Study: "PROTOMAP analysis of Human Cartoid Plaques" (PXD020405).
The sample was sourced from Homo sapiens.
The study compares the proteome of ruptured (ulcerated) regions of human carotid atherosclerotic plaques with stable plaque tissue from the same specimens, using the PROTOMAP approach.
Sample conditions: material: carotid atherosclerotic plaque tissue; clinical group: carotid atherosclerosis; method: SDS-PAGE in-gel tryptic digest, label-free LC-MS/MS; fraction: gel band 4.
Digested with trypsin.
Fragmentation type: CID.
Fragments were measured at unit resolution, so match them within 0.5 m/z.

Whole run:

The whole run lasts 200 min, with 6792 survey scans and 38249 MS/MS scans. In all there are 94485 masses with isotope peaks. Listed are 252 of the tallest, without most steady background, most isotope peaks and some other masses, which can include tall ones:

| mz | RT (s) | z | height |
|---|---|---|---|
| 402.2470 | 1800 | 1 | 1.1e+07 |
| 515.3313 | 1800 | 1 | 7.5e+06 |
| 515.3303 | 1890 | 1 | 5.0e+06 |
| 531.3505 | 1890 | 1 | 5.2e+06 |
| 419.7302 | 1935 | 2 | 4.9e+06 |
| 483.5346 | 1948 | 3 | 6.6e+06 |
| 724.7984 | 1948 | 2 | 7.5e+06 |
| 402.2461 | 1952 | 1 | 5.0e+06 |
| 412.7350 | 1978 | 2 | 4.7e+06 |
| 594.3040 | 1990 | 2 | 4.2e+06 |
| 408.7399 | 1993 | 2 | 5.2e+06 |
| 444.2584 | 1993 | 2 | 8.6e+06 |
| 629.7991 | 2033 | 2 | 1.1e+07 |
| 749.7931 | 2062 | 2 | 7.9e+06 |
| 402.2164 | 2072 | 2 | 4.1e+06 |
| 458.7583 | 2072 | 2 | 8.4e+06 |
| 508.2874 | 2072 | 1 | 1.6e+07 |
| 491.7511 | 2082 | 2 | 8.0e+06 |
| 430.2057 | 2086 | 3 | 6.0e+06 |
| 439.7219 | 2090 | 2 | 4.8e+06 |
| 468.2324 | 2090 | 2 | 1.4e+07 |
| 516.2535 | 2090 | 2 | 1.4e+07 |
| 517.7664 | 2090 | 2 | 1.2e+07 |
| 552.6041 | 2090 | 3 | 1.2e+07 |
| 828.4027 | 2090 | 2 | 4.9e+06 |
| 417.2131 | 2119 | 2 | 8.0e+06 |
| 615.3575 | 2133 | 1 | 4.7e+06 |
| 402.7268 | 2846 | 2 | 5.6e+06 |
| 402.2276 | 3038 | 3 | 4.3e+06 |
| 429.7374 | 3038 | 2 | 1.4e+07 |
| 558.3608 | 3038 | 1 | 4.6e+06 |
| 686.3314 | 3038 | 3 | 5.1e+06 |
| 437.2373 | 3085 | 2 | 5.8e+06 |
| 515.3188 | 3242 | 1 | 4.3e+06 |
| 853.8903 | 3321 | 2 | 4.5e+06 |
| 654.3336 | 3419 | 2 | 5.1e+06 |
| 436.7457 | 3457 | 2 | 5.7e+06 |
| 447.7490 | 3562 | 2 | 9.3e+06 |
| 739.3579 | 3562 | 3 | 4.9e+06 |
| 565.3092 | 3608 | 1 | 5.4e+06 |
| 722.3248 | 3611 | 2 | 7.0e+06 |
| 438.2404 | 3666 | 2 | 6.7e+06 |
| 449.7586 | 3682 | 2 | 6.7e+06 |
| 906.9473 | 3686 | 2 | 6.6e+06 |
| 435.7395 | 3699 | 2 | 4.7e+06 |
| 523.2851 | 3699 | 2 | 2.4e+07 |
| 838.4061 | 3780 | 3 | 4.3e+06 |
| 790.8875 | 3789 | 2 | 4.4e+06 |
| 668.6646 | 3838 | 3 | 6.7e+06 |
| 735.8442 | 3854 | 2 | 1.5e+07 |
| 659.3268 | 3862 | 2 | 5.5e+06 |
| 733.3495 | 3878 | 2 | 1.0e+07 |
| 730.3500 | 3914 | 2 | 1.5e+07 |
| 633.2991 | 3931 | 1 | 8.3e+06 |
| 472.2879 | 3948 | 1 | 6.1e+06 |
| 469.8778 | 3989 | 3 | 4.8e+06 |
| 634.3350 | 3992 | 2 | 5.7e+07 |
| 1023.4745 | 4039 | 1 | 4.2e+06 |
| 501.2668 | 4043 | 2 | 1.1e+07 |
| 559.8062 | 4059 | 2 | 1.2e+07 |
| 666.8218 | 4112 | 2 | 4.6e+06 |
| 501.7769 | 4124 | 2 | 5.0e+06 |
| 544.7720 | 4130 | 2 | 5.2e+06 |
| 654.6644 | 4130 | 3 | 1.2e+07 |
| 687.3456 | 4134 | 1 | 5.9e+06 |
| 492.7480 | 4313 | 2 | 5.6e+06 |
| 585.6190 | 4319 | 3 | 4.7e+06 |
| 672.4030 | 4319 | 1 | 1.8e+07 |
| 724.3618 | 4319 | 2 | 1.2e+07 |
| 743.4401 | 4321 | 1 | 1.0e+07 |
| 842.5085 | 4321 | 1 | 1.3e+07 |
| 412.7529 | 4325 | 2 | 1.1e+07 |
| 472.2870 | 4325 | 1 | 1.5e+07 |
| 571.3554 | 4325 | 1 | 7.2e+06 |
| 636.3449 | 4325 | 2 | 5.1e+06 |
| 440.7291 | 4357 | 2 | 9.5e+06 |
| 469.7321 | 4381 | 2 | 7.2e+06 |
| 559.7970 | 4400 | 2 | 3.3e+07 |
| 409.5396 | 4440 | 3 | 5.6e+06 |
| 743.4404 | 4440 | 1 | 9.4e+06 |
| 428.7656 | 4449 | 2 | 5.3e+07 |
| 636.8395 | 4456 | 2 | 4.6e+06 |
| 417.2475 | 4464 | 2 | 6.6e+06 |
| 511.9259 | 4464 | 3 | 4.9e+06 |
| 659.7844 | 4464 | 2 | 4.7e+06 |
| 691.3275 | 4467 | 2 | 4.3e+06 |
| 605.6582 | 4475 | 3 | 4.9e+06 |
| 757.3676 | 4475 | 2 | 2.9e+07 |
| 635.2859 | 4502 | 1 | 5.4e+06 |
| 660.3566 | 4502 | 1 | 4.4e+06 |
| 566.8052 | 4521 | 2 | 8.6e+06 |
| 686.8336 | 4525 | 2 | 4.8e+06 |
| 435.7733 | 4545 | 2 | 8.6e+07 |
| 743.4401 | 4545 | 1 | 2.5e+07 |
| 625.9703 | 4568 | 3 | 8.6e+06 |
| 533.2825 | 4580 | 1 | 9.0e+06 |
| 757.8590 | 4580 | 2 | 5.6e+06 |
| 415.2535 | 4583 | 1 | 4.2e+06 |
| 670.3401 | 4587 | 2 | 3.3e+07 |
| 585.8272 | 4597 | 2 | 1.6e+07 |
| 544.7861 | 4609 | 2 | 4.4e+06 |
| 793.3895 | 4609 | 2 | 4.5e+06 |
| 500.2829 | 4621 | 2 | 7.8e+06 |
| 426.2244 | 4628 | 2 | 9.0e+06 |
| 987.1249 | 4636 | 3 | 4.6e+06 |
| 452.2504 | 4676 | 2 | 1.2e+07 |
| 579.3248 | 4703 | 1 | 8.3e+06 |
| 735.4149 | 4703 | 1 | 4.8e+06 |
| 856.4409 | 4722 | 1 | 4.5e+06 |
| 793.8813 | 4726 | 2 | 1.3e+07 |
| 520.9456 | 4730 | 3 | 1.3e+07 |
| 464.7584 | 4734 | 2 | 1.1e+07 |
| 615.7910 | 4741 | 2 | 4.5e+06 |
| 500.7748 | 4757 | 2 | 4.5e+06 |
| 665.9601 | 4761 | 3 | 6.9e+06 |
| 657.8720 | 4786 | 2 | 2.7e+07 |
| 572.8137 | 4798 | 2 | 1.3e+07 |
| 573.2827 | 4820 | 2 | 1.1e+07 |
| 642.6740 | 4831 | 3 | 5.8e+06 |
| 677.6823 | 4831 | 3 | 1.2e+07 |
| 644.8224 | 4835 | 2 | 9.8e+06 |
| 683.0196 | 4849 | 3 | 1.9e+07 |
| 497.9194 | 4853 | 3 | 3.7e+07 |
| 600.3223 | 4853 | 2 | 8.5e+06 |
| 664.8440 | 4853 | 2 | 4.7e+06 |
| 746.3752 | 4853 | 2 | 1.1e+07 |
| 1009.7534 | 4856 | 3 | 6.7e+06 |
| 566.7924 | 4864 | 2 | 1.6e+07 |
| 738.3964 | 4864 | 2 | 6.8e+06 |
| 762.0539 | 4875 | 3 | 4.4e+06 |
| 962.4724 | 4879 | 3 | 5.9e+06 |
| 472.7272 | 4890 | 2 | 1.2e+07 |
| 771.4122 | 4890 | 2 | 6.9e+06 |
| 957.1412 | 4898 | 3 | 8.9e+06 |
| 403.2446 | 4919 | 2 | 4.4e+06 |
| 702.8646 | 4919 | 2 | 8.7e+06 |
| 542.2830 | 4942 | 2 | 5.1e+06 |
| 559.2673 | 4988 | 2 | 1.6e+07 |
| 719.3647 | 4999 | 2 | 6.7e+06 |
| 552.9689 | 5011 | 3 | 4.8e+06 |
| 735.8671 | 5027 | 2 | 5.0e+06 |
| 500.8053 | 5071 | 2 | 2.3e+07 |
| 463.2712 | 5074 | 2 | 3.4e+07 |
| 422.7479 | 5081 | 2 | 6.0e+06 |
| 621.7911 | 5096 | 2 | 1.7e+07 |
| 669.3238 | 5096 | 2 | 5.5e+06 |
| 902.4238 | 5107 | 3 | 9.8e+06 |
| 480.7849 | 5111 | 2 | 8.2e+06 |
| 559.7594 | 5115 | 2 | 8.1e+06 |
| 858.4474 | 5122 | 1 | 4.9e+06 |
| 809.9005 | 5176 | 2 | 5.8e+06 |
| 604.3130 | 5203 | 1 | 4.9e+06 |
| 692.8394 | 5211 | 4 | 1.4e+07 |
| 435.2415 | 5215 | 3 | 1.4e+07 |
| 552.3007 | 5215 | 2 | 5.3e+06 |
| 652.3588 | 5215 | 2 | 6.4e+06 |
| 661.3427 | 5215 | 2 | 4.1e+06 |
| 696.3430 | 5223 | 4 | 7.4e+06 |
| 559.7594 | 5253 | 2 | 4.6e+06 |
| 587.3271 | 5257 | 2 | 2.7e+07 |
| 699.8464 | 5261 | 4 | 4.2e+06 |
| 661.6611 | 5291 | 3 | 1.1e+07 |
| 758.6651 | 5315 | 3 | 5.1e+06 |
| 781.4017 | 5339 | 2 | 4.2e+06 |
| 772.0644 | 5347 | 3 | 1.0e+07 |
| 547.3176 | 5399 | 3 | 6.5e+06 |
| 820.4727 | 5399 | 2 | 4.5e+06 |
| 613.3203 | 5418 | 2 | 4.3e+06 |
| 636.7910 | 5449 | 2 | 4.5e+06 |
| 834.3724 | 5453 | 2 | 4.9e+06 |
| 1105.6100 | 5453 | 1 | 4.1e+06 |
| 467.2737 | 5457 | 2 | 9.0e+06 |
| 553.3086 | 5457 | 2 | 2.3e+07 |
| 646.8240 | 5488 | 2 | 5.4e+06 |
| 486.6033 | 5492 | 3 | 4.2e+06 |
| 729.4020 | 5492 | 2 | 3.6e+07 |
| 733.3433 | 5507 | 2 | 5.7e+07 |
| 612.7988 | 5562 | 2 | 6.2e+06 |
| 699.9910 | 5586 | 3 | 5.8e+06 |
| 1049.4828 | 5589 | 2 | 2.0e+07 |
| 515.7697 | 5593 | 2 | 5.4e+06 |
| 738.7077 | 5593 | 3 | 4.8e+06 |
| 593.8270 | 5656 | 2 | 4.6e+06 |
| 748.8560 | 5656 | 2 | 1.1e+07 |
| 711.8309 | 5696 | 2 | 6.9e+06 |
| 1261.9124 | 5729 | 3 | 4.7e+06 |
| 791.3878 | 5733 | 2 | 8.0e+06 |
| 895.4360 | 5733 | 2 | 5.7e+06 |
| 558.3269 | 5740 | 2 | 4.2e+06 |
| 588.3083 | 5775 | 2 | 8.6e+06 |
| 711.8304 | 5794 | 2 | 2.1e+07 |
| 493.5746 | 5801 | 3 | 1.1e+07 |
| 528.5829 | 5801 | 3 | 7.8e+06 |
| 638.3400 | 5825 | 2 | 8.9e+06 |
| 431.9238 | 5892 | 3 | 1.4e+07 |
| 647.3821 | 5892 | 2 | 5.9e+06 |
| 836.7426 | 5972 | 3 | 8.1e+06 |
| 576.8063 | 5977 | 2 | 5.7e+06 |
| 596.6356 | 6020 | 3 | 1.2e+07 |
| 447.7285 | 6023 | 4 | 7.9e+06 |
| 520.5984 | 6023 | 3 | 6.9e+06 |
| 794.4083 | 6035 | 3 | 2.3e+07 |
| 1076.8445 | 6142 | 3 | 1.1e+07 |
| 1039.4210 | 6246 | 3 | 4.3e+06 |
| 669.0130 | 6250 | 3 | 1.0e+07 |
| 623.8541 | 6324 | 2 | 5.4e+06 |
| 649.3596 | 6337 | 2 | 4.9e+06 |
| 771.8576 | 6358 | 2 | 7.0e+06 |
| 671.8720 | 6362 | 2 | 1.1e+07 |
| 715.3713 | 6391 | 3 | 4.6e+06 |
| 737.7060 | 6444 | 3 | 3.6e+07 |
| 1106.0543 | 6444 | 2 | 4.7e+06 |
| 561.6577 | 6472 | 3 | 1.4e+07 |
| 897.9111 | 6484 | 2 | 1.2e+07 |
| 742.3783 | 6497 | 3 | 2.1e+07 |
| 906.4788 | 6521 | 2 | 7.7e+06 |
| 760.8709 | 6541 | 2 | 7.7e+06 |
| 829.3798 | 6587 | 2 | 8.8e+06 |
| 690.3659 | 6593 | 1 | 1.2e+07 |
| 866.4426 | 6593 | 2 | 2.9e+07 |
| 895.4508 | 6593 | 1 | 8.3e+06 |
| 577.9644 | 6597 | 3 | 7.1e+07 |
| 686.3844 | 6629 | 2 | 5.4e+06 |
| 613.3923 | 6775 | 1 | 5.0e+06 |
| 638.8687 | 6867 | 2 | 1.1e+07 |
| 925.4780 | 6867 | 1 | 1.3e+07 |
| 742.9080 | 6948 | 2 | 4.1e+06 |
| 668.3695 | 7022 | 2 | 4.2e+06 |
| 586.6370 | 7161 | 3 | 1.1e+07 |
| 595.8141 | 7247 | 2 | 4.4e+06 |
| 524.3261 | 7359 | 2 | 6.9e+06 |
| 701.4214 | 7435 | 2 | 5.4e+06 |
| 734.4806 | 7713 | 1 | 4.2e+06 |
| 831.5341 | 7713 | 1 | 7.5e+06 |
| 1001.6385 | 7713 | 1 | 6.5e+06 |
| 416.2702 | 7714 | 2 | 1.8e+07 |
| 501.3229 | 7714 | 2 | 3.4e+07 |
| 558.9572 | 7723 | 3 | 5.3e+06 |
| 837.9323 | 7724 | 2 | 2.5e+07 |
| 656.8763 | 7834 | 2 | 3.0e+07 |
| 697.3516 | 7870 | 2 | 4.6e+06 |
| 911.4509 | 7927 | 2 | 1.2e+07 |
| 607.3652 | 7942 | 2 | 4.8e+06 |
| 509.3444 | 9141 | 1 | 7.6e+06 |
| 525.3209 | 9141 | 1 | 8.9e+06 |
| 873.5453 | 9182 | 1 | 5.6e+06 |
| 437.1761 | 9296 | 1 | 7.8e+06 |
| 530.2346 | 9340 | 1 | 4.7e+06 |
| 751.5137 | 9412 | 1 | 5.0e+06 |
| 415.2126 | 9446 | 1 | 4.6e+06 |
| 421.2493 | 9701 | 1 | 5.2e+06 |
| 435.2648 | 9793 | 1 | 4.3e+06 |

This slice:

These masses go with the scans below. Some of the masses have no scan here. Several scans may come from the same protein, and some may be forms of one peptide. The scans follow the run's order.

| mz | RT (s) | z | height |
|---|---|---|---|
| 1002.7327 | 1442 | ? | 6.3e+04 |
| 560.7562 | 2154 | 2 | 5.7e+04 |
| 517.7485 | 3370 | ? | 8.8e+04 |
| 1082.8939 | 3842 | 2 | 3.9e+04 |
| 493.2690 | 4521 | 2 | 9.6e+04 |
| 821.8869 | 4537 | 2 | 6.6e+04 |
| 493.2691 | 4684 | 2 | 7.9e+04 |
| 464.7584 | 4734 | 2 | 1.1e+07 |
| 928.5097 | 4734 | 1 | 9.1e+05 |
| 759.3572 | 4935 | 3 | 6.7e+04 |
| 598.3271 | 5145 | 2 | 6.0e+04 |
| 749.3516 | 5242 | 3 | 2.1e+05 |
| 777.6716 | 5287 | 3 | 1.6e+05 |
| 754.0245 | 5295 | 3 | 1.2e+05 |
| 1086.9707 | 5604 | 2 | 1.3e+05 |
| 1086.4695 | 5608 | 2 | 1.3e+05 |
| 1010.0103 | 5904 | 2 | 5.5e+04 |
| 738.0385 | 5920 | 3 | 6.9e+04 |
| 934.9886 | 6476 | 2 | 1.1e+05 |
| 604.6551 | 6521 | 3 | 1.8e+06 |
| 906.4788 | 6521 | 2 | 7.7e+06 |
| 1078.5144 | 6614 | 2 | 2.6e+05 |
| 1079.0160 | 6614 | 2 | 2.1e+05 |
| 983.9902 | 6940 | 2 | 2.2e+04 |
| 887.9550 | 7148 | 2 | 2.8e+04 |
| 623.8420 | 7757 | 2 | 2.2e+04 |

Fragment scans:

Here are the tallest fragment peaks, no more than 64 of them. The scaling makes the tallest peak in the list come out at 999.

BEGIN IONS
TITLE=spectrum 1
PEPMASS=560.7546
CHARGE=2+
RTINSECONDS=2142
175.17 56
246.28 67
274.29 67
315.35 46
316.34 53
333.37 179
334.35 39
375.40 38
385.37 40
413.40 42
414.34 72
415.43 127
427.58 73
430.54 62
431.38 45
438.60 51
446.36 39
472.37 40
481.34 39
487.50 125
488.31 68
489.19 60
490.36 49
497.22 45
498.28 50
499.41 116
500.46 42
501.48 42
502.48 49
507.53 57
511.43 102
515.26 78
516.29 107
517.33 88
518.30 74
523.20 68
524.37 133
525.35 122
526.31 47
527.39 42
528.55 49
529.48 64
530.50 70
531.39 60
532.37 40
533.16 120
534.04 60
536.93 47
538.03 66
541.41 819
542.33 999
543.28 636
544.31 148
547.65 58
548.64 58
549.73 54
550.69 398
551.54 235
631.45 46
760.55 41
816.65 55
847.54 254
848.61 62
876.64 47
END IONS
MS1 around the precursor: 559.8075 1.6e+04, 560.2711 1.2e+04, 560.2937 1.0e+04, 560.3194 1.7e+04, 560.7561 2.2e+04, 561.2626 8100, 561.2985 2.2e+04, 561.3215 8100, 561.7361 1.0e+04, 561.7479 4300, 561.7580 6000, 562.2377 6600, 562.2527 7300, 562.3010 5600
Top candidate: VC(pam)SELDNNR
Probability: 90%
Assigned peaks: y1+ 175.17, a2+ 246.28, b2+ 274.29, a3+ 333.37, y3-H2O+ 385.37, y7-H2O++ 415.43, b4-H2O+ 472.37, y8++ 511.43, y5+ 631.45, y6+ 760.55, y7+ 847.54, y7+ M+1 848.61

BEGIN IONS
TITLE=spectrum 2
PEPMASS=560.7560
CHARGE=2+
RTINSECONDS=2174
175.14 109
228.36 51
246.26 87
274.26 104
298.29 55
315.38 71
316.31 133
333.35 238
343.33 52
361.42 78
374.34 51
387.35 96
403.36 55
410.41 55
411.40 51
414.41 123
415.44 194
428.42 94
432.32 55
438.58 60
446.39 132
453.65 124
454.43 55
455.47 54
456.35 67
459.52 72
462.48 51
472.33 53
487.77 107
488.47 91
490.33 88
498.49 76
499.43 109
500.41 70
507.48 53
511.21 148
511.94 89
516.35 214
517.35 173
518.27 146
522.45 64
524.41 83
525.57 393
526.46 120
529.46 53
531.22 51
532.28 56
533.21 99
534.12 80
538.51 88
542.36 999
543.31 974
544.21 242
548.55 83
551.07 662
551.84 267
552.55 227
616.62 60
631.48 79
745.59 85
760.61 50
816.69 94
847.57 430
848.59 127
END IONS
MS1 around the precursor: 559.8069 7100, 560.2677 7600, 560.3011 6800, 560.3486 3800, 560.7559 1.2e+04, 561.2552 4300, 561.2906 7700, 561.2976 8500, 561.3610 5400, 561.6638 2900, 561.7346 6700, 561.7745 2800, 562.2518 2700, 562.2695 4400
Same precursor as scan 1. Shared peaks include scan 1's b2+, y1+, y5+, y6+ and y7+.
Top candidate: VC(pam)SELDNNR
Probability: 90%
Assigned peaks: y1+ 175.14, a2+ 246.26, b2+ 274.26, y5++ 316.31, a3+ 333.35, b3-H2O+ 343.33, b3+ 361.42, y3+ 403.36, b4-H2O+ 472.33, b4+ 490.33, y5+ 631.48, y6+ 760.61, y7+ 847.57, y7+ M+1 848.59

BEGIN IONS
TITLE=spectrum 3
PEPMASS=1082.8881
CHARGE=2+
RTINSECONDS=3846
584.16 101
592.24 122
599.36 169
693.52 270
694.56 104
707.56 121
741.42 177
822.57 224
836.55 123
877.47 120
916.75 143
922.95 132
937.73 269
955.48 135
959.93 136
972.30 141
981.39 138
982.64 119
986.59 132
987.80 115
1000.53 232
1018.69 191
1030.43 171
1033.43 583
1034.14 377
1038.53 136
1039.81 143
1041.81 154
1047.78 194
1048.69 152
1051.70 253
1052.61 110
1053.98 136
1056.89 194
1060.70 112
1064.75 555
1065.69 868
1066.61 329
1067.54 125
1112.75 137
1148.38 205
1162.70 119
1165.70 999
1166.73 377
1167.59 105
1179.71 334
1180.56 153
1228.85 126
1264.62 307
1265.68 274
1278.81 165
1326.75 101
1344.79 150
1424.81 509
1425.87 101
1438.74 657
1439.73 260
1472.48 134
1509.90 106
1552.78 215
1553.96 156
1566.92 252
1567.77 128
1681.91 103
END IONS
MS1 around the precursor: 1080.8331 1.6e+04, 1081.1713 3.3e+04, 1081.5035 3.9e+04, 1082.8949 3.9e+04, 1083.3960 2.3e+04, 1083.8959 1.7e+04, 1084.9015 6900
Top candidate: C(pam)C(cam)YDGAC(cam)VNNDETC(cam)EQR
Probability: 35%
Assigned peaks: y5+ 693.52, y5+ M+1 694.56, b6+ 741.42, y6+ 822.57, b8+ 1000.53, y8+ 1051.70, y8+ M+1 1052.61, y9+ 1165.70, y9+ M+1 1166.73, y10+ 1264.62, y10+ M+1 1265.68, y11+ 1424.81, y11+ M+1 1425.87, y13+ 1552.78, y13+ M+1 1553.96

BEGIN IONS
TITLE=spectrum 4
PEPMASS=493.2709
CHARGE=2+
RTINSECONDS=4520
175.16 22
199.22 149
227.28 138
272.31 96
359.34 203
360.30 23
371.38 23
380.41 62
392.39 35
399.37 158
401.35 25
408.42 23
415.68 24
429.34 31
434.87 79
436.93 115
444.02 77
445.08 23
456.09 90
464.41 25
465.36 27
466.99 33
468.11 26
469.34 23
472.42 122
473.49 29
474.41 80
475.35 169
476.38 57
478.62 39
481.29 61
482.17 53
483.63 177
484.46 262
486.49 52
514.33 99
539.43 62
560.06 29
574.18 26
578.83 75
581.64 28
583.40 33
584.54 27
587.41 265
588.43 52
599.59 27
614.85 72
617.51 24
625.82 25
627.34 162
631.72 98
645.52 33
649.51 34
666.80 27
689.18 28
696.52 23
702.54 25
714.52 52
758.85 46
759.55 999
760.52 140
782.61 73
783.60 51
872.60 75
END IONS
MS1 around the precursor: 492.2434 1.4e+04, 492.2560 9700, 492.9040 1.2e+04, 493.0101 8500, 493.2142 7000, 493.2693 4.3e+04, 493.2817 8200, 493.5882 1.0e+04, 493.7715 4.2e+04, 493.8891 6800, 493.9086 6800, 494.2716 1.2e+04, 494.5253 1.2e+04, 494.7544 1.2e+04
Top candidate: ILD(cam)DLSPR
Probability: 90%
Assigned peaks: y1+ 175.16, a2+ 199.22, b2+ 227.28, y2+ 272.31, y3+ 359.34, y3+ M+1 360.30, a3+ 371.38, b3+ 399.37, y7++ 436.93, y4+ 472.42, y4+ M+1 473.49, parent-H2O++ 484.46, b4+ 514.33, y5+ 587.41, y5+ M+1 588.43, b5+ 627.34, b6-H2O+ 696.52, b6+ 714.52, y6+ 759.55, y6+ M+1 760.52, y7+ 872.60

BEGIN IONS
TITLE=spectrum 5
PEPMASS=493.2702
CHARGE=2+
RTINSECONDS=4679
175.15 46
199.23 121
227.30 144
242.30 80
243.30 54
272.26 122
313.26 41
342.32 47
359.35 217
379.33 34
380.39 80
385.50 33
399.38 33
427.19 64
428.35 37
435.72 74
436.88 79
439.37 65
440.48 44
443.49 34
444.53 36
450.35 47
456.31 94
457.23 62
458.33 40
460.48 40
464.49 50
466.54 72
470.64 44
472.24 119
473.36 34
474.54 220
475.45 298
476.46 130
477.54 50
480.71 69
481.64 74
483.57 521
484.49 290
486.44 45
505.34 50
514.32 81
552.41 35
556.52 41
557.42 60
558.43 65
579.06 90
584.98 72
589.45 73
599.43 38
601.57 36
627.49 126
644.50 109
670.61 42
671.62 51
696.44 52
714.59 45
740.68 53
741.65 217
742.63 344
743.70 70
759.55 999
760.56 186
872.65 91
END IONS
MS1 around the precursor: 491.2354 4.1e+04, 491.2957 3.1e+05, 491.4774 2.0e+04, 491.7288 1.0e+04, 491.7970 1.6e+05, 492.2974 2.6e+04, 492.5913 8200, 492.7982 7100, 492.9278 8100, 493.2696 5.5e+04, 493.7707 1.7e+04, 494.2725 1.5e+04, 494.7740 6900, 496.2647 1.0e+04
Same precursor as scan 4, but 3 min later. A modification may sit on another residue here, which would move the fragments between the two sites. Shared peaks include that scan's b5+, b6+, y1+, y2+, y3+, y6+, y7+ and y7++.
Top candidate: ILDD(cam)LSPR
Probability: 65%
Competing matches: ILD(cam)DLSPR (10%)
Assigned peaks for the first candidate: y1+ 175.15, a2+ 199.23, b2+ 227.30, y2+ 272.26, y3+ 359.35, y6++ 380.39, y7++ 436.88, b4+ 514.32, a5+ 599.43, b5+ 627.49, y5+ 644.50, b6-H2O+ 696.44, b6+ 714.59, y6+ 759.55, y6+ M+1 760.56, y7+ 872.65

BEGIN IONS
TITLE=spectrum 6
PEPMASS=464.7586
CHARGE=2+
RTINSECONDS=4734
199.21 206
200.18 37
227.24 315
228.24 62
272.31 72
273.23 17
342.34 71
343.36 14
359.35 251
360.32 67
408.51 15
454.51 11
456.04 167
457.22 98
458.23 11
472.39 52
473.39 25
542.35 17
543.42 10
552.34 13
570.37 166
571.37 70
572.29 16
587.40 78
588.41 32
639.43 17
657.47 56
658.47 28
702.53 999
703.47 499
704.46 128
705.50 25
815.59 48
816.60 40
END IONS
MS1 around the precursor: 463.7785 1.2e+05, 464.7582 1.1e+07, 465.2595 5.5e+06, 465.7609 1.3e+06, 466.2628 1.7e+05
Relative to scan 4, the neutral mass is about 57.02 Da lighter. The peaks in common include scan 4's b2+, y2+, y3+, y4+ and y5+. Shifted by that mass: scan 4's b6+ to 657.47, y6+ to 702.53, y7+ to 815.59.
Top candidate: ILDDLSPR
Probability: 99%
Assigned peaks: a2+ 199.21, b2+ 227.24, y2+ 272.31, y3+ 359.35, y3+ M+1 360.32, parent-H2O++ 456.04, y4+ 472.39, b5+ or y5-NH3+ 570.37, y5+ 587.40, y5+ M+1 588.41, b6-H2O+ 639.43, b6+ 657.47, b6+ M+1 658.47, y6+ 702.53, y6+ M+1 703.47, y7+ 815.59

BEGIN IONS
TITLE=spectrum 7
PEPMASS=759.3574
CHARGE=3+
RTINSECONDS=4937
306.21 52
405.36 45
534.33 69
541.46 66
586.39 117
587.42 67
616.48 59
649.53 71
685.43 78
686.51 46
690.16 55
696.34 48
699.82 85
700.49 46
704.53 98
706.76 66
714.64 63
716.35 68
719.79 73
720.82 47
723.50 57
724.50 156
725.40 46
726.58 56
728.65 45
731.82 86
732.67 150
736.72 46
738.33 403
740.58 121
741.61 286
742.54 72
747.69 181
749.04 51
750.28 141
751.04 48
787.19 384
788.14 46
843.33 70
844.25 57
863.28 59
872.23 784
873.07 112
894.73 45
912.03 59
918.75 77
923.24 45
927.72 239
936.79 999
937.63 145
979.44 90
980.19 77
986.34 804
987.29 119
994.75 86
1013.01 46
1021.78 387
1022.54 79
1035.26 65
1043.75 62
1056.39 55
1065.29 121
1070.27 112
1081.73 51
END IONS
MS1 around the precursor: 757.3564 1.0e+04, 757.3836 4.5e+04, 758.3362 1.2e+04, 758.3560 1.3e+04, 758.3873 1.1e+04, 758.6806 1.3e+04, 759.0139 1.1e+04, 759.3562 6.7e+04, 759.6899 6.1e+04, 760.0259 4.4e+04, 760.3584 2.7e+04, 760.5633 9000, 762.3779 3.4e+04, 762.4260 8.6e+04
Top candidate: M(ox)SAVEGIC(pam)TSESPVIDHQGTK
Probability: 90%
Assigned peaks: b3+ 306.21, b4+ 405.36, b5+ 534.33, y10++ 541.46, y12++ 649.53, y6+ 685.43, y13++ 699.82, b7+ 704.53, y14++ 787.19, y16++ 872.23, y17-H2O++ 927.72, y17++ 936.79, b9+ 979.44, y18++ 986.34, y9+ 994.75, y19++ 1021.78, y20++ 1065.29, y10+ 1081.73

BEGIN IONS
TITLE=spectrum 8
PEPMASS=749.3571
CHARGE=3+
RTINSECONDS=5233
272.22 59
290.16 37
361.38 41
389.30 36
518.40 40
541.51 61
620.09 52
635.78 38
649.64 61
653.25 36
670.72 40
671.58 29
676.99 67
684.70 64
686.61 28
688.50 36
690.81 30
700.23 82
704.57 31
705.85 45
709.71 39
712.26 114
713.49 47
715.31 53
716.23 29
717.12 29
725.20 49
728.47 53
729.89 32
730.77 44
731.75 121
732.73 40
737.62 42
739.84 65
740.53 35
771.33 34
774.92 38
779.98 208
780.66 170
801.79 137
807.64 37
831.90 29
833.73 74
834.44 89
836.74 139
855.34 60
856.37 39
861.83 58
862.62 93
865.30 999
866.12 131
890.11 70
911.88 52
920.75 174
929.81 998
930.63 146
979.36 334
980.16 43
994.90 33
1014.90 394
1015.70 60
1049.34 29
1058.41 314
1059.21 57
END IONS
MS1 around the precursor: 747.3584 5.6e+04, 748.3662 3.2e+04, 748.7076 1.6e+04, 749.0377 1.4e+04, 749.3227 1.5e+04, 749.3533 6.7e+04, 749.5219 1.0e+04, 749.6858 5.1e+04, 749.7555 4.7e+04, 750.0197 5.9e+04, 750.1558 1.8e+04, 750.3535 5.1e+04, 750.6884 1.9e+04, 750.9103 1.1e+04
Top candidate: MSAVEGIC(cam)TSESPVIDHQGTK
Probability: 90%
Assigned peaks: b3+ 290.16, b4+ 389.30, y10++ 541.51, y14++ 779.98, y15++ 836.74, y16++ 865.30, y17-H2O++ or y17-NH3++ 920.75, y17++ 929.81, y18++ 979.36, y19++ 1014.90, y20++ 1058.41

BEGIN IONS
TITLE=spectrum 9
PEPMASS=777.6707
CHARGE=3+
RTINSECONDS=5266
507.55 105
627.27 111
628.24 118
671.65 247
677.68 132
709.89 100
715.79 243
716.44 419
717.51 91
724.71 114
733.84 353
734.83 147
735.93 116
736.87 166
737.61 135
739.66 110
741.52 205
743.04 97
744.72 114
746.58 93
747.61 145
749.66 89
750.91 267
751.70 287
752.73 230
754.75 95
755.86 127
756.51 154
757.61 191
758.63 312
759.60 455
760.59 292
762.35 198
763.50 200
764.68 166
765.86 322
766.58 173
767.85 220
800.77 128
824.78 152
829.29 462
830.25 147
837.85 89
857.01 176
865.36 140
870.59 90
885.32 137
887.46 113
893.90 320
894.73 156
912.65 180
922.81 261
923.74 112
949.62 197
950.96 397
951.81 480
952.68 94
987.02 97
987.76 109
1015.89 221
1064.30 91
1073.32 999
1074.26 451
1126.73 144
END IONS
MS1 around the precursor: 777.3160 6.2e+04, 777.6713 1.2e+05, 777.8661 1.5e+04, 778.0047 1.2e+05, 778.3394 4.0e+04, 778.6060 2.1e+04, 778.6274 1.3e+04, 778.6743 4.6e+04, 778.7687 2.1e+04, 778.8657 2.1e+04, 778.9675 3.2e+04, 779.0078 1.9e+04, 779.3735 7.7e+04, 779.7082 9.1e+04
Top candidate: GEDEDEVSEAQETPDH(cam)AIFR
Probability: 15%
Competing matches: GEDEDEVSEAQETPD(cam)HAIFR (15%)
Assigned peaks for the first candidate: b14++ or y19+++ 758.63, y14++ 829.29, y15++ 893.90, y7+ 912.65, y16++ 950.96, y18++ 1073.32

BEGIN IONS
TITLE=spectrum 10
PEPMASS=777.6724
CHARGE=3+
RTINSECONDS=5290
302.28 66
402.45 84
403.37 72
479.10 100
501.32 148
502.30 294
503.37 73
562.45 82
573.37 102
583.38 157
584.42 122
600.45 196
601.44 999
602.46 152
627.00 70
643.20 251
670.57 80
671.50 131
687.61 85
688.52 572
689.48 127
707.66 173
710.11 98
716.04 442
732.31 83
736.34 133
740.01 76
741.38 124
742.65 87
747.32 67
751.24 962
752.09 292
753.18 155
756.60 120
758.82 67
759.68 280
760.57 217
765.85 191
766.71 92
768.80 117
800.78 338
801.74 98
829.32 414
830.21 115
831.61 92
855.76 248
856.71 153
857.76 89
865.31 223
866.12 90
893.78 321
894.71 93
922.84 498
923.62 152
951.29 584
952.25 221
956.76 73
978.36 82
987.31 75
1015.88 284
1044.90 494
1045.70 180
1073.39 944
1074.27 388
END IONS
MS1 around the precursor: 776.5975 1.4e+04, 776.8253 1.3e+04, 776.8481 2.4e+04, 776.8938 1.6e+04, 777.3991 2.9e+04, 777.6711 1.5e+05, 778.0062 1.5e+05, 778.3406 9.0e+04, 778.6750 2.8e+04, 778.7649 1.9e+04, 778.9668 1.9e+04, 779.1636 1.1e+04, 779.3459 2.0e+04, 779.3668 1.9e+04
Top candidate: no reliable match

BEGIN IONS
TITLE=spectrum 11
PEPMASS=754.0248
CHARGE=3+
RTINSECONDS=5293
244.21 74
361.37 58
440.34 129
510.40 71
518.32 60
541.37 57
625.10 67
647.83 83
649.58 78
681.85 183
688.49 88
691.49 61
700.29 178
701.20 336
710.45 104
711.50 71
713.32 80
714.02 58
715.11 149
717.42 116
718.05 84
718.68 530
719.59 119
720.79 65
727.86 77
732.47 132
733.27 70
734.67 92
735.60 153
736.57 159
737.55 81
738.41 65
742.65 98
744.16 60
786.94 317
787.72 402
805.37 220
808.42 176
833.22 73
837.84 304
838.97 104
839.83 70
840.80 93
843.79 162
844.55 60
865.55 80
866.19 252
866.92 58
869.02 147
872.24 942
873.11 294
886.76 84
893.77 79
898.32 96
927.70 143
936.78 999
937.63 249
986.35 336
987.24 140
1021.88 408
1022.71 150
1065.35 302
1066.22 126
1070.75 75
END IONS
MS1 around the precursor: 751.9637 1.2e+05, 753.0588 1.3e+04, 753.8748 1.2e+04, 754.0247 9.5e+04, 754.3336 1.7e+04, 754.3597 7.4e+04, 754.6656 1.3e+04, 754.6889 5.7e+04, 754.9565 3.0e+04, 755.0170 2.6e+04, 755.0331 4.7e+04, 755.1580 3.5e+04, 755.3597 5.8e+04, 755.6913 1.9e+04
Relative to scan 8, this peptide measures about 14.00 Da heavier. Recurring here: scan 8's y10++. Moved by the same mass, divided by the ion's charge: that scan's y14++ to 786.94, y15++ to 843.79, y16++ to 872.24, y17++ to 936.78, y18++ to 986.35.
Top candidate: MSAVEGIC(pam)TSESPVIDHQGTK
Probability: 65%
Assigned peaks: b5+ 518.32, y10++ 541.37, y12++ 649.58, b7+ 688.49, y13++ 700.29, y20+++ 710.45, y14++ 786.94, y15++ 843.79, y16++ 872.24, y17++ 936.78, y18++ 986.35, y19++ 1021.88, y20++ 1065.35

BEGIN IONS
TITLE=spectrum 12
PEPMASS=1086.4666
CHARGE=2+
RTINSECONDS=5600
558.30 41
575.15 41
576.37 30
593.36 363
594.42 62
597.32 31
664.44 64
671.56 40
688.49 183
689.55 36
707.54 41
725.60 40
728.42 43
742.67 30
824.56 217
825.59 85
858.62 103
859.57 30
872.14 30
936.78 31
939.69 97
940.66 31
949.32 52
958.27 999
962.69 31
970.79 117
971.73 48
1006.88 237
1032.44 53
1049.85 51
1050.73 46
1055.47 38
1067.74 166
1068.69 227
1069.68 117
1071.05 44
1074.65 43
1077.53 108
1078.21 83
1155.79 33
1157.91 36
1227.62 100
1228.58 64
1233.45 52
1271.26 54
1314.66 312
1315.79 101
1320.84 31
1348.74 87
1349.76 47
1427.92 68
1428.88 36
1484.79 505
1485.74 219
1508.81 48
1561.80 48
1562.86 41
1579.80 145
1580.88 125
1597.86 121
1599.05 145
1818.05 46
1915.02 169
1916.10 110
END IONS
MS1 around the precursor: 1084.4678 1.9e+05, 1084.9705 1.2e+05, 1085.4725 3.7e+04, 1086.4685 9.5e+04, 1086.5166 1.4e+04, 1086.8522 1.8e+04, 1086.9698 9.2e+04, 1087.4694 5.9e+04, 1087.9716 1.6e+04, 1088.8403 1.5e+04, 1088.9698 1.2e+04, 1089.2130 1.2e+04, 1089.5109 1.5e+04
Top candidate: C(cam)PPGYIGLSC(cam)QDC(cam)APGYTR
Probability: 99%
Assigned peaks: y5+ 593.36, y5+ M+1 594.42, y6+ 664.44, b6+ 688.49, b6+ M+1 689.55, b7-NH3+ 728.42, y7+ 824.56, y7+ M+1 825.59, b8+ 858.62, b8+ M+1 859.57, y15-H2O++ 872.14, y8+ 939.69, y8+ M+1 940.66, y17++ 958.27, y18++ 1006.88, y9+ 1067.74, parent-H2O++ 1077.53, y10+ 1227.62, y10+ M+1 1228.58, y11+ 1314.66, y11+ M+1 1315.79, b12+ 1348.74, b12+ M+1 1349.76, y13+ 1484.79, y13+ M+1 1485.74, b13+ 1508.81, b14-H2O+ 1561.80, b14+ 1579.80, y14+ 1597.86, y14+ M+1 1599.05, y16+ 1818.05, y17+ 1915.02, y17+ M+1 1916.10

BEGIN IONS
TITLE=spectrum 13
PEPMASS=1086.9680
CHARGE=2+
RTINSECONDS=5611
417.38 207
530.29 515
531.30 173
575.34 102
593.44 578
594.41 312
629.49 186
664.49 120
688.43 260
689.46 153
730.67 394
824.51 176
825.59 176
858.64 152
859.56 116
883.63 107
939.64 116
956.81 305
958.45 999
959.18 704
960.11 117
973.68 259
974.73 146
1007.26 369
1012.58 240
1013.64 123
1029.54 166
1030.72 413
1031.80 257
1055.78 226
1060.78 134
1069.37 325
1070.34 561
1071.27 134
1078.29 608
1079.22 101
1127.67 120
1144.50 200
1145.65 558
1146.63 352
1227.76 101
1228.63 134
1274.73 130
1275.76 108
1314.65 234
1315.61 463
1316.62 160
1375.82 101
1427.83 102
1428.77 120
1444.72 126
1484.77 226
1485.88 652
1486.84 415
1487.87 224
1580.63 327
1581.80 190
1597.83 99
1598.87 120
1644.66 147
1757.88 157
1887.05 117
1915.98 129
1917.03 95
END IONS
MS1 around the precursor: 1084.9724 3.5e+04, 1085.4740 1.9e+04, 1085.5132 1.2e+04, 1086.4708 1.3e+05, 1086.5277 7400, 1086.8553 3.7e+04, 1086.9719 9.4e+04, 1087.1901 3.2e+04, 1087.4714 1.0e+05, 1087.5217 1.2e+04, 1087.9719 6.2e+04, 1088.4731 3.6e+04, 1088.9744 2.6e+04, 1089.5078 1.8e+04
Compared with scan 12, this peptide measures about 1.00 Da heavier. Recurring here: that scan's b6+, b8+, y5+, y6+, y7+, y8+, y17++ and y18++.
Top candidate: C(cam)PPGYIGLSC(cam)Q(deam)DC(cam)APGYTR
Probability: 98%
Assigned peaks: b5+ 575.34, y5+ 593.44, y6+ 664.49, b6+ 688.43, b6+ M+1 689.46, y7+ 824.51, b8+ 858.64, y8+ 939.64, y17++ 958.45, y18++ 1007.26, parent-H2O++ 1078.29, y10+ 1228.63, y11+ 1315.61, y11+ M+1 1316.62, y12+ 1428.77, y13+ 1485.88, y13+ M+1 1486.84, b14+ 1580.63, y14+ 1598.87, y17+ 1915.98, y17+ M+1 1917.03

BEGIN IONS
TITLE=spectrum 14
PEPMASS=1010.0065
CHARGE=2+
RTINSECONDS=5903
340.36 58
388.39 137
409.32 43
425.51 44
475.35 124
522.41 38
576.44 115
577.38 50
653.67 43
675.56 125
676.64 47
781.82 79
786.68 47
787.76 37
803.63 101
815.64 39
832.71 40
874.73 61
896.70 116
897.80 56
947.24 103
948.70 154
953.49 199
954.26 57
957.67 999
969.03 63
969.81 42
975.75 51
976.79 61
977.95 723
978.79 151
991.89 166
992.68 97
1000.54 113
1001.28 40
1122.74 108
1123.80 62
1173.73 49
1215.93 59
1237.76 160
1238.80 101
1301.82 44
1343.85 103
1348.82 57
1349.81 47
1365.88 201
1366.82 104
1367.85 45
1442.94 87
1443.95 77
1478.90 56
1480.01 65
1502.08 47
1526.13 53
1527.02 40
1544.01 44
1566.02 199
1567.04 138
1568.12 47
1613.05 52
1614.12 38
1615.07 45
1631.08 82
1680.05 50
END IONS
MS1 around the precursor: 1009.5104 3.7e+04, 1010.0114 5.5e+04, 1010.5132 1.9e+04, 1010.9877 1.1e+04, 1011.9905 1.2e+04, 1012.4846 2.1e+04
Top candidate: IPEISIQDM(ox)TAQVTSPSGK with an M+1 precursor
Probability: 90%
Assigned peaks: b3+ 340.36, y4+ 388.39, a4+ 425.51, y5+ 475.35, b5-H2O+ 522.41, y6+ 576.44, y6+ M+1 577.38, b6+ 653.67, y7+ 675.56, y7+ M+1 676.64, y8-NH3+ 786.68, y8+ 803.63, y9+ 874.73, b8+ 896.70, b8+ M+1 897.80, y10-H2O+ 957.67, y10+ 975.75, parent-H2O++ 1000.54, y11+ 1122.74, y11+ M+1 1123.80, y12+ 1237.76, y12+ M+1 1238.80, b12+ 1343.85, y13-NH3+ 1348.82, y13-NH3+ M+1 1349.81, y13+ 1365.88, y13+ M+1 1366.82, b13+ 1442.94, b13+ M+1 1443.95, y14+ 1478.90, y14+ M+1 1480.01, b14+ 1544.01, y15+ 1566.02, y15+ M+1 1567.04, b15-H2O+ 1613.05, b15-H2O+ M+1 1614.12, b15+ 1631.08

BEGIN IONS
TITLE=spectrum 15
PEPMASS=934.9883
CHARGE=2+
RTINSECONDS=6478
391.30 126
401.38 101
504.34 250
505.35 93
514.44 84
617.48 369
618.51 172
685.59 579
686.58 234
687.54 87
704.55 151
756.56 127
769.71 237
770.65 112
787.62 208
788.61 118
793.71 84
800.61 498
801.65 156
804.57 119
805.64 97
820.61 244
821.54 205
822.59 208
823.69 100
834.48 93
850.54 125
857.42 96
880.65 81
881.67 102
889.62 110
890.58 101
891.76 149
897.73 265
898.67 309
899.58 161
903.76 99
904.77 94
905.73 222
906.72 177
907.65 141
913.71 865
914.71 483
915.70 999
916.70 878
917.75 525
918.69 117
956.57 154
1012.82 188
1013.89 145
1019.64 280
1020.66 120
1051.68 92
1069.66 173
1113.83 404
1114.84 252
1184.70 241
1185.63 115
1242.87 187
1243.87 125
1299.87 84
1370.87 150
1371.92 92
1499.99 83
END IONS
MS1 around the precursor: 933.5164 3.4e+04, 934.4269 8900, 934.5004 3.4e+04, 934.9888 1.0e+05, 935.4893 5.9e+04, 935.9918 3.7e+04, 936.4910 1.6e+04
Top candidate: SPE(cam)QQETVLDGNLIIR
Probability: 65%
Competing matches: SPEQQE(cam)TVLDGNLIIR (5%)
Assigned peaks for the first candidate: y3+ 401.38, y4+ 514.44, y6+ 685.59, y6+ M+1 686.58, b6+ 756.56, y7+ 800.61, y7+ M+1 801.65, b7+ 857.42, y15++ 891.76, y8+ 913.71, y8+ M+1 914.71, b8+ 956.57, y9+ 1012.82, y9+ M+1 1013.89, b9-H2O+ 1051.68, b9+ 1069.66, y10+ 1113.83, y10+ M+1 1114.84, b10+ 1184.70, b10+ M+1 1185.63, y11+ 1242.87, y11+ M+1 1243.87, y12+ 1370.87, y12+ M+1 1371.92

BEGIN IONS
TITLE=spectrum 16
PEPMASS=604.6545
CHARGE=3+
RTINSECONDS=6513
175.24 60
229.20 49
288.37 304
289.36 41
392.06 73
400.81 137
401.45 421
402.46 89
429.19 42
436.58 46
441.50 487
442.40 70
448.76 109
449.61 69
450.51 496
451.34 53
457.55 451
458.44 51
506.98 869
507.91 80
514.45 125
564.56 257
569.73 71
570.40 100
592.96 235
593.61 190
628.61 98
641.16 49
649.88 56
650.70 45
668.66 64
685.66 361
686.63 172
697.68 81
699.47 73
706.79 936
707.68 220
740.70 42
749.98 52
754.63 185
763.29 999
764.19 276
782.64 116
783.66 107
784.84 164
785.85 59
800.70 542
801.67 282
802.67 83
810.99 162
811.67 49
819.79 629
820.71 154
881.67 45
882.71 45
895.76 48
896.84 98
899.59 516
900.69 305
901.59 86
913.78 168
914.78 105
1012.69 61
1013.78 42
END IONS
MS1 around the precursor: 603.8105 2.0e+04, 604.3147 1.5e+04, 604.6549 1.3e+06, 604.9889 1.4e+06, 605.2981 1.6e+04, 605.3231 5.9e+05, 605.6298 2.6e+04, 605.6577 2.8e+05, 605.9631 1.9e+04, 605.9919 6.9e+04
Top candidate: SPEQQETVLDGNLIIR
Probability: 99%
Assigned peaks: y1+ 175.24, y2+ 288.37, y3+ 401.45, y3+ M+1 402.46, b8-H2O++ 441.50, b8++ 450.51, y8++ 457.55, y9++ or b9++ 506.98, y4+ 514.45, b10++ 564.56, b5+ 570.40, b11++ 592.96, y5+ 628.61, b12-H2O++ 641.16, y6-NH3+ 668.66, y6+ 685.66, y6+ M+1 686.63, b13-H2O++ 697.68, b6+ 699.47, b13++ 706.79, b14++ 763.29, y7-H2O+ 782.64, y7+ 800.70, y7+ M+1 801.67, b15++ 819.79, b8-H2O+ 881.67, y8-H2O+ 895.76, b8+ 899.59, b8+ M+1 900.69, y8+ 913.78, y8+ M+1 914.78, b9+ 1012.69, b9+ M+1 1013.78

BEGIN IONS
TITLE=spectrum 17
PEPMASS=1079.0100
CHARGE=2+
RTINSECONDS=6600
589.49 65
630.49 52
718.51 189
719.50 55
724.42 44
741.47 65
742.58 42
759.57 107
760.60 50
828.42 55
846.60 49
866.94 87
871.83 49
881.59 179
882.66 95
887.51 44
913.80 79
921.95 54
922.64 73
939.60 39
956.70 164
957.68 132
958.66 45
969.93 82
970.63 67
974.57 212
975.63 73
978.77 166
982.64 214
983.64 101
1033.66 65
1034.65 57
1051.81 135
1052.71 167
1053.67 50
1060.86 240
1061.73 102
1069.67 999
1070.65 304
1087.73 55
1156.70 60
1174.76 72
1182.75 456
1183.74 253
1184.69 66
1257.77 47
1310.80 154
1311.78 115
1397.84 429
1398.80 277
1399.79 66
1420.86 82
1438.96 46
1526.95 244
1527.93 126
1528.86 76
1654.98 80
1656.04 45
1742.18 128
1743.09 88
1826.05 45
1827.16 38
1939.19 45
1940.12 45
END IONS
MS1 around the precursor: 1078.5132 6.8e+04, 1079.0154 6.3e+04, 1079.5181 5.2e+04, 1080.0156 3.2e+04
Top candidate: AELTSQESQISTYEEELAK with an M+1 precursor
Probability: 90%
Assigned peaks: y5+ 589.49, b6+ 630.49, y6+ 718.51, y6+ M+1 719.50, b7-H2O+ 741.47, b7+ 759.57, b7+ M+1 760.60, b8+ 846.60, y7+ 881.59, y7+ M+1 882.66, b9-H2O+ 956.70, b9+ 974.57, b9+ M+1 975.63, y17++ 978.77, y8+ 982.64, y8+ M+1 983.64, y9-NH3+ 1052.71, y9-NH3+ M+1 1053.67, b10+ 1087.73, b11-H2O+ 1156.70, b11+ 1174.76, y10+ 1182.75, y10+ M+1 1183.74, b12-H2O+ 1257.77, y11+ 1310.80, y11+ M+1 1311.78, y12+ 1397.84, y12+ M+1 1398.80, b13-H2O+ 1420.86, b13+ 1438.96, y13+ 1526.95, y13+ M+1 1527.93, y14+ 1654.98, y14+ M+1 1656.04

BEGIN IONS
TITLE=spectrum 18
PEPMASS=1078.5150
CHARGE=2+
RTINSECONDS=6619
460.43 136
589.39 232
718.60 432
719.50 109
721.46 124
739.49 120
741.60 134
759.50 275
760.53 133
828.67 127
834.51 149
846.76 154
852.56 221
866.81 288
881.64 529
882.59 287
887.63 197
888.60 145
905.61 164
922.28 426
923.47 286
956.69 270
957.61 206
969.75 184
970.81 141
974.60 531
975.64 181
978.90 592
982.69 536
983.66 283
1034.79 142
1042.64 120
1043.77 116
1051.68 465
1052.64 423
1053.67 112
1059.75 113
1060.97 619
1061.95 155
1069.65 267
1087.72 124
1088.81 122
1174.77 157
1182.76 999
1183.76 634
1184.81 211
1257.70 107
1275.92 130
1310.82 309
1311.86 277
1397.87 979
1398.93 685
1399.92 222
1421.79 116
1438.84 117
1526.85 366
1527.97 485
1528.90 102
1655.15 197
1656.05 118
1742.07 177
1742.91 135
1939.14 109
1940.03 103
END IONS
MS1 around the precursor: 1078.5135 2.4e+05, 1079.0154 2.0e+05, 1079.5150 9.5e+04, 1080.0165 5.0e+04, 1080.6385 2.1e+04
Top candidate: AELTSQESQISTYEEELAK
Probability: 99%
Assigned peaks: y4+ 460.43, y5+ 589.39, y6+ 718.60, y6+ M+1 719.50, b7-H2O+ 741.60, b7+ 759.50, b7+ M+1 760.53, y7+ 881.64, y7+ M+1 882.59, y16++ 922.28, y17-H2O++ 969.75, b9+ 974.60, b9+ M+1 975.64, y17++ 978.90, y8+ 982.69, y8+ M+1 983.66, b10+ 1087.72, b11+ 1174.77, y10+ 1182.76, y10+ M+1 1183.76, b12-H2O+ 1257.70, y11+ 1310.82, y11+ M+1 1311.86, y12+ 1397.87, y12+ M+1 1398.93, b13-NH3+ 1421.79, b13+ 1438.84, y13+ 1526.85, y15+ 1742.07, y15+ M+1 1742.91, b17+ or y17-NH3+ 1939.14

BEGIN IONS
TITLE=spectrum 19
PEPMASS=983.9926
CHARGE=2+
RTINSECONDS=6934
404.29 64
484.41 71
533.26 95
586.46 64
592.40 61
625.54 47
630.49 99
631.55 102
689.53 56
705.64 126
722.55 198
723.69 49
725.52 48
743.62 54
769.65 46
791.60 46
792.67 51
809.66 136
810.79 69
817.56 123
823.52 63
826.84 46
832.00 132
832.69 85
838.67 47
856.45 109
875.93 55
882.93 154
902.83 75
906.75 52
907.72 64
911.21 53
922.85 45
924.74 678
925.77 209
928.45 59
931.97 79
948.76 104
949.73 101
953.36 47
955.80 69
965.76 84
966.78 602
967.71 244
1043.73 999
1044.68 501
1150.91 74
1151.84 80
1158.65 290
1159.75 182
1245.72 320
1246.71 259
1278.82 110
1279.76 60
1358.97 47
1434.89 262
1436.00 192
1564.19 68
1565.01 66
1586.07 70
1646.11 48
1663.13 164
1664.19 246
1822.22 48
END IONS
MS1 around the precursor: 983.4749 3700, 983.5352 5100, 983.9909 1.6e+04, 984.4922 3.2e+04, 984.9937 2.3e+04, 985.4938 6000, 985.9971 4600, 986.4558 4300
Top candidate: QGPVNLLSDPEQGVEVTGQ
Probability: 99%
Assigned peaks: y4+ 404.29, y5+ 533.26, b6-NH3+ 592.40, y7+ 689.53, b7-NH3+ 705.64, b7+ 722.55, b7+ M+1 723.69, b8-H2O+ 791.60, b8-NH3+ 792.67, b8+ 809.66, b8+ M+1 810.79, y8+ 817.56, b9-H2O+ 906.75, b9-NH3+ 907.72, b9+ 924.74, b9+ M+1 925.77, y10+ 1043.73, y10+ M+1 1044.68, b11+ 1150.91, y11+ 1158.65, y11+ M+1 1159.75, y12+ 1245.72, y12+ M+1 1246.71, b12+ 1278.82, b12+ M+1 1279.76, b14+ 1434.89, b14+ M+1 1436.00, y15+ 1586.07, b16-NH3+ 1646.11, b16+ 1663.13

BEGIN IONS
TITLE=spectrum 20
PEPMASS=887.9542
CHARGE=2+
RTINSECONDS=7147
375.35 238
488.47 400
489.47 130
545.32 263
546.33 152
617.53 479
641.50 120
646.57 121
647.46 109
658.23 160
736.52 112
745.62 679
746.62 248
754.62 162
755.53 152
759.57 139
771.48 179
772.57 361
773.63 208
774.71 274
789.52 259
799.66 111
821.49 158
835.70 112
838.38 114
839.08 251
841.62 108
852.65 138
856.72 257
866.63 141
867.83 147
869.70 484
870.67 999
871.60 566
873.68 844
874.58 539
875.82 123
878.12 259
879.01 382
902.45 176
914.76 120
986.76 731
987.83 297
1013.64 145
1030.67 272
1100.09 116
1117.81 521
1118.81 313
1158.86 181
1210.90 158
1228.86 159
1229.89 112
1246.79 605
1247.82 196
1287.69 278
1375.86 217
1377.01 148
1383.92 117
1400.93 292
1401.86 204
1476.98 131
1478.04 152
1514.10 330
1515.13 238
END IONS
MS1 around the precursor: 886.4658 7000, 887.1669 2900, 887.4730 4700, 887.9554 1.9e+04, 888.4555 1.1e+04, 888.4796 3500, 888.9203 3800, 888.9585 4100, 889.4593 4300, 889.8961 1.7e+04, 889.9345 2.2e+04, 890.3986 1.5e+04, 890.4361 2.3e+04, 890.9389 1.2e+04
Top candidate: unidentified

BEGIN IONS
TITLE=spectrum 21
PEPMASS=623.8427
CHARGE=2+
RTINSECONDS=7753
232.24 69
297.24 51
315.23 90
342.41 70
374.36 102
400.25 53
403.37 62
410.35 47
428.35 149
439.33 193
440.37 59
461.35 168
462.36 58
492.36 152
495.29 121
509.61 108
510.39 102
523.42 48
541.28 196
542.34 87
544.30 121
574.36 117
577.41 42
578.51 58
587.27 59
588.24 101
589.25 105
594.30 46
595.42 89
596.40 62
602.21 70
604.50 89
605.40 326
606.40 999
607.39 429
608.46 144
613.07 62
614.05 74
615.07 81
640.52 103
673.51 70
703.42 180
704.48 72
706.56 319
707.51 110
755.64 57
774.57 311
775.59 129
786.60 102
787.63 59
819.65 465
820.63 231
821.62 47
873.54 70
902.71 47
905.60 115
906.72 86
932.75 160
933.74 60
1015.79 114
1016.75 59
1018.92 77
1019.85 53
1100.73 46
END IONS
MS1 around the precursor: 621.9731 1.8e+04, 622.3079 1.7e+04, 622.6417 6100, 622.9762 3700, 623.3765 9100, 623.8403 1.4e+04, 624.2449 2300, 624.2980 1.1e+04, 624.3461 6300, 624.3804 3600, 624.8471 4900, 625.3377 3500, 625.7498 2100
Top candidate: LDLMAEISNLK
Probability: 99%
Assigned peaks: y3+ 374.36, y4+ 461.35, y4+ M+1 462.36, b5+ 544.30, y5+ 574.36, parent-H2O++ 615.07, b6+ 673.51, y6+ 703.42, y6+ M+1 704.48, y7+ 774.57, y7+ M+1 775.59, b7+ 786.60, b7+ M+1 787.63, b8+ 873.54, y8+ 905.60, b10+ 1100.73

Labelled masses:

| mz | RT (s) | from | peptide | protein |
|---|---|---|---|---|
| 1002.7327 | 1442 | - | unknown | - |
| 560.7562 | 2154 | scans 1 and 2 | VC(pam)SELDNNR | EPS15 |
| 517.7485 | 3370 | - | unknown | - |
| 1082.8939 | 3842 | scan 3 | C(pam)C(cam)YDGAC(cam)VNNDETC(cam)EQR (only a guess) | C5, if the peptide is right |
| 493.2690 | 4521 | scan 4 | ILD(cam)DLSPR | ITIH4 |
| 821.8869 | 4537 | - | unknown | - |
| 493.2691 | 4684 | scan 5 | ILDD(cam)LSPR (uncertain) | ITIH4, if the peptide is right |
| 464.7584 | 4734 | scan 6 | ILDDLSPR | ITIH4 |
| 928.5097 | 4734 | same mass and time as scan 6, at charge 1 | ILDDLSPR | ITIH4 |
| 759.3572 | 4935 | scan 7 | M(ox)SAVEGIC(pam)TSESPVIDHQGTK | C5 |
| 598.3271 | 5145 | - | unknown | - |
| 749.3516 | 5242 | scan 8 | MSAVEGIC(cam)TSESPVIDHQGTK | C5 |
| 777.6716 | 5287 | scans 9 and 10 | GEDEDEVSEAQETPDH(cam)AIFR (only a guess) | AEBP1, if the peptide is right |
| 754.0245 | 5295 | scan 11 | MSAVEGIC(pam)TSESPVIDHQGTK (uncertain) | C5, if the peptide is right |
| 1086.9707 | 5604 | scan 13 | C(cam)PPGYIGLSC(cam)Q(deam)DC(cam)APGYTR | HSPG2 |
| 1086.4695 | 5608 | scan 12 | C(cam)PPGYIGLSC(cam)QDC(cam)APGYTR | HSPG2 |
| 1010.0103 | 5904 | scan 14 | IPEISIQDM(ox)TAQVTSPSGK with an M+1 precursor | FLNA |
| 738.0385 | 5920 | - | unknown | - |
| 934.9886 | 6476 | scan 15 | SPE(cam)QQETVLDGNLIIR (uncertain) | ITIH4, if the peptide is right |
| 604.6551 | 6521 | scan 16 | SPEQQETVLDGNLIIR | ITIH4 |
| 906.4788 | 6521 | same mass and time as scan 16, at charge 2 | SPEQQETVLDGNLIIR | ITIH4 |
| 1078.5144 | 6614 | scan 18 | AELTSQESQISTYEEELAK | EPS15 |
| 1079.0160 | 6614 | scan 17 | AELTSQESQISTYEEELAK with an M+1 precursor | EPS15 |
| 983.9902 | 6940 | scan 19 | QGPVNLLSDPEQGVEVTGQ | ITIH4 |
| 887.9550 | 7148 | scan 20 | unknown | - |
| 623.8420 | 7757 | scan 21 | LDLMAEISNLK | PPFIBP1 |

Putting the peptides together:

- Scans 1, 2, 17 and 18: 2 peptides of Epidermal growth factor receptor substrate 15 (EPS15, P42566). These scans cover residues 431-449 and 585-593 of its 896 residues.
- Scans 4, 6, 16 and 19: 3 peptides of Inter-alpha-trypsin inhibitor heavy chain H4 (ITIH4, Q14624). These scans cover residues 225-240, 300-307 and 754-772 of its 930 residues. Scans 5 and 15 may belong here too.